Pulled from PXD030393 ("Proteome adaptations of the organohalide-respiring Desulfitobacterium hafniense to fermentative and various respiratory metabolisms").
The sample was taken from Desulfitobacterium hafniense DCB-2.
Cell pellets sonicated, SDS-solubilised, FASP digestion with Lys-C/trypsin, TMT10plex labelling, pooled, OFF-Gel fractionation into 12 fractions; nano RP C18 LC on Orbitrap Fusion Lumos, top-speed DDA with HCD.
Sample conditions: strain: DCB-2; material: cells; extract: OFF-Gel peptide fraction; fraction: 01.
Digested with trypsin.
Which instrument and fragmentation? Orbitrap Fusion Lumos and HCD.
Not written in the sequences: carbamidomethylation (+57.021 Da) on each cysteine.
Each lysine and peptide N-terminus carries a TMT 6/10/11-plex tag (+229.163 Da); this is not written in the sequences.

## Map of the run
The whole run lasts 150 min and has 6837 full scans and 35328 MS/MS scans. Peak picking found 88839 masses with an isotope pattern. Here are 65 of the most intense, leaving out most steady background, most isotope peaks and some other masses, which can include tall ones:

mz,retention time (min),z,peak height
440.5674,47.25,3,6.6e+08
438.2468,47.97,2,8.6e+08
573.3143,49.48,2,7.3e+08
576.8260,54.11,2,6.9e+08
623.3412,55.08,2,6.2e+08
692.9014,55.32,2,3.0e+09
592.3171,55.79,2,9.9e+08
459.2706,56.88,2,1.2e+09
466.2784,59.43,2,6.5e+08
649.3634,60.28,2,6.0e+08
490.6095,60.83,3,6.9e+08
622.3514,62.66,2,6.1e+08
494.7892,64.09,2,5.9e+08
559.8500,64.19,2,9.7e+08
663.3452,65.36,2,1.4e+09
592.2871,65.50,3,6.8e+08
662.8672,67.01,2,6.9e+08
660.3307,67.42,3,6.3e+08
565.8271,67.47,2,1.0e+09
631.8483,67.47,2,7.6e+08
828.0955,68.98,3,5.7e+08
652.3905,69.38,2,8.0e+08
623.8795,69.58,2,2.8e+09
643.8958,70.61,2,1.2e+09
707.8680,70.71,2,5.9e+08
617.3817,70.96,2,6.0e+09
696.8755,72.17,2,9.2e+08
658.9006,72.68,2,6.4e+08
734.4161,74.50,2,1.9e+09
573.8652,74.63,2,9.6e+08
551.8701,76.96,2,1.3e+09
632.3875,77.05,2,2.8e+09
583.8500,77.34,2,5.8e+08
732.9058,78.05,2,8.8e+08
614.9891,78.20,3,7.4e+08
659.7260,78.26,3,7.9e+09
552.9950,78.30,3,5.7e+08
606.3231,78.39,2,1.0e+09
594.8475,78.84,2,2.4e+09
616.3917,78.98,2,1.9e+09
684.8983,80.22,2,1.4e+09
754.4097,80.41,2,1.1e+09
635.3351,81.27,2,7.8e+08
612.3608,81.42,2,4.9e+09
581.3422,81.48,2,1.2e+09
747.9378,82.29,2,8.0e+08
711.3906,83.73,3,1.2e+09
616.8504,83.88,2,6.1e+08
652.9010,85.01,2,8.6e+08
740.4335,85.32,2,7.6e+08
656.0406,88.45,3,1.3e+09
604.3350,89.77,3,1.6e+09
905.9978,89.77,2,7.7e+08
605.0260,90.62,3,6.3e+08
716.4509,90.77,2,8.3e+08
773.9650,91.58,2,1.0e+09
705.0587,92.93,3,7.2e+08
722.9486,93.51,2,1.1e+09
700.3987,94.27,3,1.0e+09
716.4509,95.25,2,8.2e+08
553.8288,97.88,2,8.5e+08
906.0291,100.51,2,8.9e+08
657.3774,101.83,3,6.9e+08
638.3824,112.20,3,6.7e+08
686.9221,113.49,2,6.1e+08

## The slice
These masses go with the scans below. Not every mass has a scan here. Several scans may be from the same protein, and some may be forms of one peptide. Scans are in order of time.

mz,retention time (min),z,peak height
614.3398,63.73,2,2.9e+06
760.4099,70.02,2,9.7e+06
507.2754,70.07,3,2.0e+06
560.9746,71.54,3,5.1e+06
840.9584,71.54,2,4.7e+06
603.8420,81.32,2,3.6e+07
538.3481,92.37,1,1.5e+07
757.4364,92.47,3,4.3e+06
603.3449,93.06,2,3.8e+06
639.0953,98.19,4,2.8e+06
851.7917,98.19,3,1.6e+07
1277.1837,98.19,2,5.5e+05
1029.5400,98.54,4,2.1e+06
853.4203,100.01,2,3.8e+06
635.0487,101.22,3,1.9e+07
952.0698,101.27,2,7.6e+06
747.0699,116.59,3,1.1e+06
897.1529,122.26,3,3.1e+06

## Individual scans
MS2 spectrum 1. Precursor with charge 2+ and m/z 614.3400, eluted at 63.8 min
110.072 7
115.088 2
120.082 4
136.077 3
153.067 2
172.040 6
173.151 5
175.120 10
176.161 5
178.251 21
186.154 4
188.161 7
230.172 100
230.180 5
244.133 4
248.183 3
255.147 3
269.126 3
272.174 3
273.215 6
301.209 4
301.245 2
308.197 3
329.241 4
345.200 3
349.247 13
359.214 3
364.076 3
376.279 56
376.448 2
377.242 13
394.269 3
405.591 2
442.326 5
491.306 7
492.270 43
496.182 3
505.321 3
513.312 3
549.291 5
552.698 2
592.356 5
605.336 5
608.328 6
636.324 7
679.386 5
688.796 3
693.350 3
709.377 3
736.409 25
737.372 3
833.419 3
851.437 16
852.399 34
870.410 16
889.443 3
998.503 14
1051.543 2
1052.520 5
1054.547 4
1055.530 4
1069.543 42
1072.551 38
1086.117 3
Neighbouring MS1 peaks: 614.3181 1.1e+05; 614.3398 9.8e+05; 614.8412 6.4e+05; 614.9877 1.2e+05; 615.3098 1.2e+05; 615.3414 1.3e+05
Fragment matches: 120.082 is Imm-F; 230.172 is cleaved tag; 349.247 is a(1); 376.279 is y(1); 377.242 is b(1); 491.306 is y(2); 492.270 is b(2); 549.291 is b(3); 592.356 is y(3); 605.336 is p-H2O^2+; 608.328 is a(4); 636.324 is b(4); 679.386 is y(4); 709.377 is a(5); 736.409 is y(5); 737.372 is b(5); 833.419 is y(6)-H2O; 851.437 is y(6); 852.399 is b(6)
Interpretation: FDGSTDK
Reliability: very strong
Source protein: DUF1156 domain-containing protein (Dhaf_0638, B8FV57)

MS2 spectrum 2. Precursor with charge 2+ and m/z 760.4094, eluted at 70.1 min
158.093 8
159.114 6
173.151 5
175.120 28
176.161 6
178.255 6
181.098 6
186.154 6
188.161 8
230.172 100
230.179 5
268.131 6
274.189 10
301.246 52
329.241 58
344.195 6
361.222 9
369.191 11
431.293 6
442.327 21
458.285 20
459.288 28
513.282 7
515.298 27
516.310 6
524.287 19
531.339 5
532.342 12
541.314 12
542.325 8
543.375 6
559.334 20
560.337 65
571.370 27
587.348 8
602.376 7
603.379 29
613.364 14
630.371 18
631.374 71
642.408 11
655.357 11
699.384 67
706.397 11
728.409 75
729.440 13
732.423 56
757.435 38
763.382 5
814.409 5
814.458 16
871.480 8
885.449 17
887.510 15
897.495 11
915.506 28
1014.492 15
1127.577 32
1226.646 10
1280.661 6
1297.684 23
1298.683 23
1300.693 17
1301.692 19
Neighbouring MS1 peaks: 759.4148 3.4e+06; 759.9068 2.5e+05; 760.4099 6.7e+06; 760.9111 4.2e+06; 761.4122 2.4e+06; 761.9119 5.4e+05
Fragment matches: 158.093 is y(1)-NH3; 175.120 is y(1); 230.172 is cleaved tag; 274.189 is y(2); 301.246 is a(1); 329.241 is b(1); 344.195 is y(3)-NH3; 361.222 is y(3); 442.327 is b(2); 541.314 is y(5)-CH4SO; 543.375 is a(3); 571.370 is b(3); 642.408 is b(4); 699.384 is y(7)-CH4SO; 728.409 is p-CH4SO^2+; 729.440 is a(5); 757.435 is b(5); 763.382 is y(7); 814.409 is y(8)-CH4SO; 814.458 is b(6); 885.449 is y(9)-CH4SO; 887.510 is a(7); 897.495 is b(7)-H2O; 915.506 is b(7); 1014.492 is y(10)-CH4SO; 1127.577 is y(11)-CH4SO
Interpretation: VLEADGTPM(ox)SVR
Reliability: very strong
Source protein: DUF1156 domain-containing protein (Dhaf_0638, B8FV57)

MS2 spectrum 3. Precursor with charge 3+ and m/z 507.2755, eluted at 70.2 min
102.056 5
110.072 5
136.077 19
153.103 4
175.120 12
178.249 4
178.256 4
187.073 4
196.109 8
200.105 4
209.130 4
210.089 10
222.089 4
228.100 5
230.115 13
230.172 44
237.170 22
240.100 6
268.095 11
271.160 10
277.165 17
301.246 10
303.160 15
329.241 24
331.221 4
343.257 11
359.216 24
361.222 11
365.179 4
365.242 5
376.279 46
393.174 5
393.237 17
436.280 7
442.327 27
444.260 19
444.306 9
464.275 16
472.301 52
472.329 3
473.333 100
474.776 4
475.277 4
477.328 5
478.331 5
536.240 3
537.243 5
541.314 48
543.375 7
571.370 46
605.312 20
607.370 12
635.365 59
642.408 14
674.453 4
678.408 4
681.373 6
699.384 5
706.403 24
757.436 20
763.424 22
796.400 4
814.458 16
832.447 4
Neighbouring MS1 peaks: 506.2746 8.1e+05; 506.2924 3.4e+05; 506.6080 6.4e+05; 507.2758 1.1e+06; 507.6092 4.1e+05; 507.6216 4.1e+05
The same neutral mass as scan 2, at another charge and at about the same time. Recurring here: that scan's b(1), b(2), b(3), b(4), b(5), b(6), y(1) and y(3).
Fragment matches: 102.056 is Imm-E; 175.120 is y(1); 230.172 is cleaved tag; 271.160 is y(5)-CH4SO^2+; 301.246 is a(1); 303.160 is y(5)^2+; 329.241 is b(1); 361.222 is y(3); 442.327 is b(2); 444.260 is y(4)-CH4SO; 541.314 is y(5)-CH4SO; 543.375 is a(3); 571.370 is b(3); 605.312 is y(5); 642.408 is b(4); 699.384 is y(7)-CH4SO; 757.436 is b(5); 814.458 is b(6)
Interpretation: VLEADGTPM(ox)SVR
Reliability: very strong
Source protein: DUF1156 domain-containing protein (Dhaf_0638, B8FV57)

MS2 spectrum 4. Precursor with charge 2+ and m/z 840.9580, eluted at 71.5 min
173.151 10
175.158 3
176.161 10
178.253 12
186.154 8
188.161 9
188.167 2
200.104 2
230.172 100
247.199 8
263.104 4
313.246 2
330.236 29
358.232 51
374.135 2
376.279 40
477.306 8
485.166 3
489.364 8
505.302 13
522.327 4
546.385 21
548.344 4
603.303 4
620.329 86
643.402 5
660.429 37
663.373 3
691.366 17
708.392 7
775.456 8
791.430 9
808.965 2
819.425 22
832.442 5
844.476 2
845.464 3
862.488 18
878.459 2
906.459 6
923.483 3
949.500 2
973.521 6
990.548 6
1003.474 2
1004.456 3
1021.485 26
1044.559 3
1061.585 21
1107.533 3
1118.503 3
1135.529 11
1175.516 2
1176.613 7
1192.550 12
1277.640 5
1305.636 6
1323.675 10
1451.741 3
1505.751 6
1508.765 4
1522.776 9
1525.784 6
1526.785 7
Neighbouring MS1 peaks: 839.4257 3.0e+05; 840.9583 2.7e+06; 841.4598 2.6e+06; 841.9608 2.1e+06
Fragment matches: 200.104 is internal AQ; 230.172 is cleaved tag; 263.104 is internal FD; 330.236 is a(1); 358.232 is b(1); 374.135 is internal SDNG; 376.279 is y(1); 477.306 is a(2); 489.364 is y(2); 505.302 is b(2); 546.385 is y(3); 603.303 is b(3)-NH3; 620.329 is b(3); 643.402 is y(4)-NH3; 660.429 is y(4); 663.373 is a(4); 691.366 is b(4); 775.456 is y(5); 791.430 is a(5); 819.425 is b(5); 832.442 is p-NH3^2+; 844.476 is y(6)-H2O; 845.464 is y(6)-NH3; 862.488 is y(6); 878.459 is a(6); 906.459 is b(6); 973.521 is y(7)-NH3; 990.548 is y(7); 1003.474 is b(7)-H2O; 1004.456 is b(7)-NH3; 1021.485 is b(7); 1044.559 is y(8)-NH3; 1061.585 is y(8); 1107.533 is a(8); 1118.503 is b(8)-NH3; 1135.529 is b(8); 1175.516 is b(9)-NH3; 1176.613 is y(9); 1192.550 is b(9); 1277.640 is a(10); 1305.636 is b(10); 1323.675 is y(10)
Interpretation: QFDAQSDNGLK
Reliability: very strong
Source protein: DUF1156 domain-containing protein (Dhaf_0638, B8FV57)

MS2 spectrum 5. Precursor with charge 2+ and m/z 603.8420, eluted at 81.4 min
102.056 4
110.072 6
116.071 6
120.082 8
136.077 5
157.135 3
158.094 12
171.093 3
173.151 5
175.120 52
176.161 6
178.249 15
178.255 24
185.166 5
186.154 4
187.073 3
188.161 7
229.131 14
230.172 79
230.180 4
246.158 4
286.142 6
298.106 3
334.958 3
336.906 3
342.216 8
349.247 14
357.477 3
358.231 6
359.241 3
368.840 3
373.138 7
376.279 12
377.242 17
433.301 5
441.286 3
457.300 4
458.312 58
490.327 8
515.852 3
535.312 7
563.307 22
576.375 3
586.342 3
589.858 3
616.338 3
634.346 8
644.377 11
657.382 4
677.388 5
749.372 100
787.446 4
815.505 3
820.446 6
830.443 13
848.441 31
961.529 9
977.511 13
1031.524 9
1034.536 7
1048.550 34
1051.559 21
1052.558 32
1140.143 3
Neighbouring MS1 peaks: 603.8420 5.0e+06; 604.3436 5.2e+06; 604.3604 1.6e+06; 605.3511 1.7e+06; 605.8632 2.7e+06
Fragment matches: 102.056 is Imm-E; 120.082 is Imm-F; 158.094 is y(1)-NH3; 175.120 is y(1); 187.073 is internal GE; 229.131 is y(2)-NH3; 230.172 is cleaved tag; 246.158 is y(2); 286.142 is internal ADV; 342.216 is y(3)-NH3; 349.247 is a(1); 359.241 is y(3); 373.138 is internal GEAD; 377.242 is b(1); 441.286 is y(4)-NH3; 458.312 is y(4); 535.312 is a(3); 563.307 is b(3); 616.338 is b(4)-H2O; 634.346 is b(4); 644.377 is y(6); 749.372 is b(5); 820.446 is a(6); 830.443 is y(8); 848.441 is b(6); 961.529 is b(7)
Interpretation: FGEADVLAR
Reliability: very strong
Source protein: DUF1156 domain-containing protein (Dhaf_0638, B8FV57)

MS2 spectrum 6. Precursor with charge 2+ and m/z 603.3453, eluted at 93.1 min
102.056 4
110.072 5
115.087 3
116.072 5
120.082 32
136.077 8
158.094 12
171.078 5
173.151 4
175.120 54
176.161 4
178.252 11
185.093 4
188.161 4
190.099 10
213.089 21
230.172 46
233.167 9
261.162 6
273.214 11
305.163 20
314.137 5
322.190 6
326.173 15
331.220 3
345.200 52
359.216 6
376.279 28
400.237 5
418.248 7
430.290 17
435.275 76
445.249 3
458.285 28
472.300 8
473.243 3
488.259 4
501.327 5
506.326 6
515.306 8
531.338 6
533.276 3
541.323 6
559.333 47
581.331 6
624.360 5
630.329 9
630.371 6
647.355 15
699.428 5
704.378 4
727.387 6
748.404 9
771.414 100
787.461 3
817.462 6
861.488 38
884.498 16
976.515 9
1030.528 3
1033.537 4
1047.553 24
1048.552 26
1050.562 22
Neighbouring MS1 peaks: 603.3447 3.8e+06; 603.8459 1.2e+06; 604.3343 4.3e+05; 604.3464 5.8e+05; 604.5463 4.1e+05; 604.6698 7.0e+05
Fragment matches: 120.082 is Imm-F; 158.094 is y(1)-NH3; 175.120 is y(1); 185.093 is internal PD-CO; 213.089 is internal PD; 230.172 is cleaved tag; 233.167 is internal LF-CO; 261.162 is internal LF; 305.163 is y(2)-NH3; 314.137 is internal TPD; 322.190 is y(2); 326.173 is internal PDL; 345.200 is b(1); 418.248 is y(3)-NH3; 430.290 is a(2); 435.275 is y(3); 458.285 is b(2); 473.243 is internal PDLF; 531.338 is a(3); 533.276 is y(4)-NH3; 541.323 is b(3)-H2O; 559.333 is b(3); 630.329 is y(5)-NH3; 647.355 is y(5); 748.404 is y(6); 771.414 is b(5); 861.488 is y(7); 884.498 is b(6)
Interpretation: DITPDLFR
Reliability: very strong
Source protein: DUF1156 domain-containing protein (Dhaf_0638, B8FV57)

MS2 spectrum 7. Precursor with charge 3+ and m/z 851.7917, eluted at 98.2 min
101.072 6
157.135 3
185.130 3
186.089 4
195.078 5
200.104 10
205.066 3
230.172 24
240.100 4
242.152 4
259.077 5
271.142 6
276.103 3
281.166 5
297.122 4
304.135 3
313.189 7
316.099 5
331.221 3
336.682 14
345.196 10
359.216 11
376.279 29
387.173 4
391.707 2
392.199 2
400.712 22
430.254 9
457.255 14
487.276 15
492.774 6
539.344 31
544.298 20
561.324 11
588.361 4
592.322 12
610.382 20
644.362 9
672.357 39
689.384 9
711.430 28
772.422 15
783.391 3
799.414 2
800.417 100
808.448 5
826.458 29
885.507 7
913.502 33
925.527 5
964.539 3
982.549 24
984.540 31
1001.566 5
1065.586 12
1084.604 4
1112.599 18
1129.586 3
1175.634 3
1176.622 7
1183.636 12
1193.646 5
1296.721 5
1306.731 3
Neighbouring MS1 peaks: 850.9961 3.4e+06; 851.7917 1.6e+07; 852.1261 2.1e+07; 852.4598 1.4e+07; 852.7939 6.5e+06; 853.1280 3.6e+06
Fragment matches: 101.072 is Imm-Q; 157.135 is internal IA-CO; 185.130 is internal IA; 186.089 is internal GQ; 200.104 is internal AQ; 205.066 is internal M(ox)G; 230.172 is cleaved tag; 242.152 is internal QI; 271.142 is internal AQA; 276.103 is internal QM(ox); 304.135 is internal M(ox)GV; 313.189 is internal QIA; 331.221 is a(1); 359.216 is b(1); 376.279 is y(1); 430.254 is b(2); 487.276 is b(3); 539.344 is y(2); 544.298 is b(4); 610.382 is y(3); 644.362 is a(5); 672.357 is b(5); 711.430 is y(4); 772.422 is a(6); 783.391 is b(6)-NH3; 800.417 is b(6); 808.448 is y(5)-H2O; 826.458 is y(5); 885.507 is a(7); 913.502 is b(7); 925.527 is y(6); 964.539 is y(7)-H2O; 982.549 is y(7); 984.540 is b(8); 1065.586 is y(8)-CH4SO; 1084.604 is a(9); 1112.599 is b(9); 1129.586 is y(8); 1183.636 is b(10); 1193.646 is y(9)-CH4SO; 1296.721 is b(11); 1306.731 is y(10)-CH4SO
Interpretation: EAGGQQIAQALQM(ox)GVDTAYK
Reliability: very strong
Source protein: Dak phosphatase (Dhaf_3837, B8FS65)

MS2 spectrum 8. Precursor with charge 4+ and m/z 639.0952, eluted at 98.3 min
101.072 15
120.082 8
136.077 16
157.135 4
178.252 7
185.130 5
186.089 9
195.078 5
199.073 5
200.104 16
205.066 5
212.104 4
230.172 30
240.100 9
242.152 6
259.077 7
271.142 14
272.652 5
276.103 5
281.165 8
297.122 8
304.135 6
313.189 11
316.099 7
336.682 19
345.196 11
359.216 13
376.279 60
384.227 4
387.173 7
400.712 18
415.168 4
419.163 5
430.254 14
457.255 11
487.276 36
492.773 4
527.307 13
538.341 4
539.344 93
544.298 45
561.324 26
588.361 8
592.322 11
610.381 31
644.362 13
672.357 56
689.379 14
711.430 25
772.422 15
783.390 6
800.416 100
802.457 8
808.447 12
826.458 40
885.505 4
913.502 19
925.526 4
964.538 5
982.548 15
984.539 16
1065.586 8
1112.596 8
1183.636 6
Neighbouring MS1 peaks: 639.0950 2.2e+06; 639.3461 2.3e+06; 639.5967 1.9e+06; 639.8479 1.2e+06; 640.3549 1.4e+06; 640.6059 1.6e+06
Same neutral mass as scan 7, in a different charge state and at about the same time. Recurring here: scan 7's b(10), y(1), y(2), y(3), y(4), y(5), y(6) and y(7).
Fragment matches: 101.072 is Imm-Q; 136.077 is Imm-Y; 157.135 is internal IA-CO; 185.130 is internal IA; 186.089 is internal GQ; 200.104 is internal AQ; 205.066 is internal M(ox)G; 230.172 is cleaved tag; 242.152 is internal QI; 271.142 is internal AQA; 276.103 is internal QM(ox); 304.135 is internal M(ox)GV; 313.189 is internal QIA; 359.216 is b(1); 376.279 is y(1); 384.227 is internal IAQA; 419.163 is internal M(ox)GVD; 430.254 is b(2); 487.276 is b(3); 539.344 is y(2); 544.298 is b(4); 610.381 is y(3); 644.362 is a(5); 672.357 is b(5); 711.430 is y(4); 772.422 is a(6); 783.390 is b(6)-NH3; 800.416 is b(6); 808.447 is y(5)-H2O; 826.458 is y(5); 885.505 is a(7); 913.502 is b(7); 925.526 is y(6); 964.538 is y(7)-H2O; 982.548 is y(7); 984.539 is b(8); 1065.586 is y(8)-CH4SO; 1112.596 is b(9); 1183.636 is b(10)
Interpretation: EAGGQQIAQALQM(ox)GVDTAYK
Reliability: very strong
Source protein: Dak phosphatase (Dhaf_3837, B8FS65)

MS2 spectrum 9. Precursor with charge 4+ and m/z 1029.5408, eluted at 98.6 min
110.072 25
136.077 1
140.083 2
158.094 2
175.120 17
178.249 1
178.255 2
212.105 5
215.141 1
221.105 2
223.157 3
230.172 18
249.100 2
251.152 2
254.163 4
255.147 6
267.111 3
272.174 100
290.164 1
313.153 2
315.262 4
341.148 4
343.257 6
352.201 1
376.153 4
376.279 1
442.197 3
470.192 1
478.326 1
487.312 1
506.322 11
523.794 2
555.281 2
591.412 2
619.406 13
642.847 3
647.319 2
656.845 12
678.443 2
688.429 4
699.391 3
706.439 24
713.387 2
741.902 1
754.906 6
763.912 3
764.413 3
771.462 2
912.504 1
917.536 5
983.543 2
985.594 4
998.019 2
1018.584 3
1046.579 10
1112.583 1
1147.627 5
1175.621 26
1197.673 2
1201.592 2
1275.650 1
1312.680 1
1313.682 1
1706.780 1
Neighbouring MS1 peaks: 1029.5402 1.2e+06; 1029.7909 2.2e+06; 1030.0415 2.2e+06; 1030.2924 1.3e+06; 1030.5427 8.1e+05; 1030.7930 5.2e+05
Fragment matches: 110.072 is Imm-H; 136.077 is Imm-Y; 158.094 is y(1)-NH3; 175.120 is y(1); 212.105 is internal PN; 215.141 is internal IT; 223.157 is internal HI-CO; 230.172 is cleaved tag; 249.100 is internal EH-H2O; 251.152 is internal HI; 254.163 is y(2)-H2O; 255.147 is y(2)-NH3; 267.111 is internal EH; 272.174 is y(2); 313.153 is internal PSQ; 315.262 is a(1); 341.148 is internal PNE; 343.257 is b(1); 352.201 is internal HIT; 376.153 is internal PYD; 442.197 is internal PSQE; 470.192 is internal PNEE; 478.326 is a(2); 487.312 is internal EK; 506.322 is b(2); 555.281 is internal PSQEL; 591.412 is a(3); 619.406 is b(3); 647.319 is y(5); 656.845 is b(9)^2+; 678.443 is a(4); 688.429 is b(4)-H2O; 699.391 is internal EKPD; 706.439 is b(4); 713.387 is b(10)^2+; 754.906 is b(11)-H2O^2+; 763.912 is b(11)^2+; 764.413 is b(11)^2+ iso1; 917.536 is b(6); 1018.584 is a(7); 1046.579 is b(7); 1147.627 is a(8); 1175.621 is b(8); 1201.592 is y(10); 1312.680 is b(9); 1313.682 is b(9) iso1
Interpretation: LYLSPNEEHITIANVEKPDEYPSQELPYDPR
Reliability: strong
Source protein: DUF1156 domain-containing protein (Dhaf_0638, B8FV57)

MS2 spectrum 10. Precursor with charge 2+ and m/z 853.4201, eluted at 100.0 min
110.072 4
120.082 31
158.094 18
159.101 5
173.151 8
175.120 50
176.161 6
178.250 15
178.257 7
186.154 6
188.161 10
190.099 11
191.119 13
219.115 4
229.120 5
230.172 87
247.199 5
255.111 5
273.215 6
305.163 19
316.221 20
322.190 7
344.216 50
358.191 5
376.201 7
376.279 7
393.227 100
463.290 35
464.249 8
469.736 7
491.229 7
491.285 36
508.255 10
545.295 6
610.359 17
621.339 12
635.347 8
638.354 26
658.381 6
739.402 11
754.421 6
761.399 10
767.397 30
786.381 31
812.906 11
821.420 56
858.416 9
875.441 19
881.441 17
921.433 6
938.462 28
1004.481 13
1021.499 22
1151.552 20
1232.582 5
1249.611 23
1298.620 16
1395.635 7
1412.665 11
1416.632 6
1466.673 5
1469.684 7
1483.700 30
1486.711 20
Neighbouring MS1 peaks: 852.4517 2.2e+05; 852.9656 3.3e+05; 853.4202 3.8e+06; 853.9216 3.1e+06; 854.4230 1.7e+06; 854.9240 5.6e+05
Fragment matches: 120.082 is Imm-F; 158.094 is y(1)-NH3; 175.120 is y(1); 191.119 is internal AF-CO; 219.115 is internal AF; 229.120 is internal LD; 230.172 is cleaved tag; 305.163 is y(2)-NH3; 316.221 is a(1); 322.190 is y(2); 344.216 is b(1); 376.201 is y(3)-NH3; 393.227 is y(3); 463.290 is a(2); 491.229 is y(4)-NH3; 491.285 is b(2); 508.255 is y(4); 610.359 is a(3); 621.339 is y(5); 638.354 is b(3); 739.402 is a(4); 761.399 is y(7)-CH4SO; 767.397 is b(4); 821.420 is p-CH4SO^2+; 875.441 is y(8)-CH4SO; 881.441 is b(5); 921.433 is b(6)-NH3; 938.462 is b(6); 1004.481 is y(9)-CH4SO; 1021.499 is b(7)-CH4SO; 1151.552 is y(10)-CH4SO; 1249.611 is b(9)-CH4SO; 1298.620 is y(11)-CH4SO
Interpretation: NFFENGM(ox)LDAFR
Reliability: very strong
Source protein: DUF1156 domain-containing protein (Dhaf_0638, B8FV57)

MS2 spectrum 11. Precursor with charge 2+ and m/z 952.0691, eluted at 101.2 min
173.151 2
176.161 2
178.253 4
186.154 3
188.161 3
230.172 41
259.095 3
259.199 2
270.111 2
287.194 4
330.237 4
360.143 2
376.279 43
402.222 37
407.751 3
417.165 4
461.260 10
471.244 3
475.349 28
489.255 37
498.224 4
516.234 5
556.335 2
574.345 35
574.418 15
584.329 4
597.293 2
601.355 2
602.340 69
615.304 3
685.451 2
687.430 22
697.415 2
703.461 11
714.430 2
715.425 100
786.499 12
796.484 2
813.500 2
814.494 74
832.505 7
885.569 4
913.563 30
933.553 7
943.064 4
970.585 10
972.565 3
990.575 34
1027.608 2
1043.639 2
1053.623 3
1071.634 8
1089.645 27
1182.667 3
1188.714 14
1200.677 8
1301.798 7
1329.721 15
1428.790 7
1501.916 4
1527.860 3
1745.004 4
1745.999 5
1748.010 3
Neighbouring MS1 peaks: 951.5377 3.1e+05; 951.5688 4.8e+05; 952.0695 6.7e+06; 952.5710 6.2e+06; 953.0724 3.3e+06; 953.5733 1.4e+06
Fragment matches: 230.172 is cleaved tag; 259.095 is internal EE; 259.199 is a(1); 287.194 is b(1); 360.143 is internal TEE; 376.279 is y(1); 402.222 is b(2); 417.165 is internal GTEE; 461.260 is a(3); 471.244 is b(3)-H2O; 475.349 is y(2); 489.255 is b(3); 574.345 is a(4); 574.418 is y(3); 584.329 is b(4)-H2O; 602.340 is b(4); 685.451 is y(4)-H2O; 687.430 is a(5); 697.415 is b(5)-H2O; 703.461 is y(4); 715.425 is b(5); 786.499 is a(6); 796.484 is b(6)-H2O; 814.494 is b(6); 832.505 is y(5); 885.569 is a(7); 913.563 is b(7); 933.553 is y(6); 943.064 is p-H2O^2+; 970.585 is b(8); 972.565 is y(7)-H2O; 990.575 is y(7); 1043.639 is a(9); 1053.623 is b(9)-H2O; 1071.634 is b(9); 1089.645 is y(8); 1182.667 is b(10)-H2O; 1188.714 is y(9); 1200.677 is b(10); 1301.798 is y(10); 1329.721 is b(11); 1428.790 is b(12); 1501.916 is y(12); 1527.860 is b(13)
Interpretation: GDSLLVVGTEEVVK
Reliability: very strong
Source protein: Dak phosphatase (Dhaf_3837, B8FS65)

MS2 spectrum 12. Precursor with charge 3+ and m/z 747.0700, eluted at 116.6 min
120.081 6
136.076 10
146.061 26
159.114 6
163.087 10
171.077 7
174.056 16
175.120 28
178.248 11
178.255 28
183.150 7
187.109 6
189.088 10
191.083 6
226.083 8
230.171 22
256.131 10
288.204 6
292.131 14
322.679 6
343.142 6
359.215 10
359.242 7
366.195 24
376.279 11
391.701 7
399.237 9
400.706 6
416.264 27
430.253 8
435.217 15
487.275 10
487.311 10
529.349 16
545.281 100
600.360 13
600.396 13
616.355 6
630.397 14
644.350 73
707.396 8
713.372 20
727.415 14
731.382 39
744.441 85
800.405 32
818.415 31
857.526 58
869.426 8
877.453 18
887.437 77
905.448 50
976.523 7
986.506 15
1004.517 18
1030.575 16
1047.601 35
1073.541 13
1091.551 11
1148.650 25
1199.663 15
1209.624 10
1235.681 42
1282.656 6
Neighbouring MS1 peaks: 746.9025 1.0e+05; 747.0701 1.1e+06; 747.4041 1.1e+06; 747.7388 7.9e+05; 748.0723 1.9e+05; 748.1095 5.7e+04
Fragment matches: 159.114 is internal VS-CO; 171.077 is internal ST-H2O; 175.120 is y(1); 187.109 is internal VS; 189.088 is internal ST; 230.171 is cleaved tag; 288.204 is y(2); 292.131 is internal TW(kyn); 359.215 is b(1); 359.242 is y(3); 399.237 is y(4)-NH3; 416.264 is y(4); 430.253 is b(2); 529.349 is y(5); 545.281 is b(3); 616.355 is a(4); 630.397 is y(6); 644.350 is b(4); 713.372 is b(5)-H2O; 727.415 is y(7)-NH3; 731.382 is b(5); 744.441 is y(7); 800.405 is b(6)-H2O; 818.415 is b(6); 857.526 is y(8); 877.453 is a(7); 887.437 is b(7)-H2O; 905.448 is b(7); 976.523 is a(8); 986.506 is b(8)-H2O; 1004.517 is b(8); 1030.575 is y(9)-NH3; 1047.601 is y(9); 1073.541 is b(9)-H2O; 1091.551 is b(9); 1148.650 is y(10); 1235.681 is y(11)
Interpretation: EADVSSSVSTW(kyn)INTIGAIR
Reliability: strong
Source protein: DUF1156 domain-containing protein (Dhaf_0638, B8FV57)

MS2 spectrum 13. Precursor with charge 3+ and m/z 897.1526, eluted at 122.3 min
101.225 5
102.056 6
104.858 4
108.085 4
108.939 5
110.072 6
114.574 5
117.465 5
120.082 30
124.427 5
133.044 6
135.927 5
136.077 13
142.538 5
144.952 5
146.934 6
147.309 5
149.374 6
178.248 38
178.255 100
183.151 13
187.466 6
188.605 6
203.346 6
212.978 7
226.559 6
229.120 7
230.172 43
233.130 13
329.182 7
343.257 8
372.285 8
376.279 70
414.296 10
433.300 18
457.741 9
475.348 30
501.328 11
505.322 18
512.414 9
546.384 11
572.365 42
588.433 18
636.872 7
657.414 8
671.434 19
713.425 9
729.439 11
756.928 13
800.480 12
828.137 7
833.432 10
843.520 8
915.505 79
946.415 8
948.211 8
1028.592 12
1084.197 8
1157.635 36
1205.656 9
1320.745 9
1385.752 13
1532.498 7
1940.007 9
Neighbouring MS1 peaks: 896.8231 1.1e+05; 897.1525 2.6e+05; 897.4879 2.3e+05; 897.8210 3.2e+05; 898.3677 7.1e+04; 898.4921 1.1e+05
Fragment matches: 102.056 is Imm-E; 120.082 is Imm-F; 133.044 is Imm-C(cam); 136.077 is Imm-Y; 229.120 is internal VE; 230.172 is cleaved tag; 372.285 is a(2); 376.279 is y(1); 475.348 is y(2); 501.328 is b(3); 572.365 is b(4); 588.433 is y(3); 671.434 is b(5); 800.480 is b(6); 915.505 is b(7); 1028.592 is b(8); 1157.635 is b(9); 1385.752 is y(9)
Interpretation: GITAVEDLEFPYCTEFLVK
Reliability: very strong
Source protein: Dak phosphatase (Dhaf_3837, B8FS65)

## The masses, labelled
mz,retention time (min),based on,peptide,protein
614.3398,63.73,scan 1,FDGSTDK,DUF1156 domain-containing protein (B8FV57)
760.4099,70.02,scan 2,VLEADGTPM(ox)SVR,DUF1156 domain-containing protein (B8FV57)
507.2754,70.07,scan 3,VLEADGTPM(ox)SVR,DUF1156 domain-containing protein (B8FV57)
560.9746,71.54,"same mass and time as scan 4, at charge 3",QFDAQSDNGLK,DUF1156 domain-containing protein (B8FV57)
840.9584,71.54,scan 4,QFDAQSDNGLK,DUF1156 domain-containing protein (B8FV57)
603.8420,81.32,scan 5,FGEADVLAR,DUF1156 domain-containing protein (B8FV57)
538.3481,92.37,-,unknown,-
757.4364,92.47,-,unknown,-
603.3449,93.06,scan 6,DITPDLFR,DUF1156 domain-containing protein (B8FV57)
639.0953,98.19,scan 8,EAGGQQIAQALQM(ox)GVDTAYK,Dak phosphatase (B8FS65)
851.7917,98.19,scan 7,EAGGQQIAQALQM(ox)GVDTAYK,Dak phosphatase (B8FS65)
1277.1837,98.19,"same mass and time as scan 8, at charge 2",EAGGQQIAQALQM(ox)GVDTAYK,Dak phosphatase (B8FS65)
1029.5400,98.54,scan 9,LYLSPNEEHITIANVEKPDEYPSQELPYDPR,DUF1156 domain-containing protein (B8FV57)
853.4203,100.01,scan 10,NFFENGM(ox)LDAFR,DUF1156 domain-containing protein (B8FV57)
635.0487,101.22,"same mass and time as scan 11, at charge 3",GDSLLVVGTEEVVK,Dak phosphatase (B8FS65)
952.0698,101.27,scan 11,GDSLLVVGTEEVVK,Dak phosphatase (B8FS65)
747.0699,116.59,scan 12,EADVSSSVSTW(kyn)INTIGAIR,DUF1156 domain-containing protein (B8FV57)
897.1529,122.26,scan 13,GITAVEDLEFPYCTEFLVK,Dak phosphatase (B8FS65)

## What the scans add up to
- Scans 1, 2, 3, 4, 5, 6, 9, 10 and 12: 8 peptides of DUF1156 domain-containing protein (Dhaf_0638, B8FV57). These scans cover residues 331-361, 423-441, 492-502, 535-542, 559-565, 568-579, 715-726 and 768-776 of its 906 residues.
- Scans 7, 8, 11 and 13: 3 peptides of Dak phosphatase (Dhaf_3837, B8FS65). These scans cover residues 107-126, 229-247 and 264-277 of its 560 residues.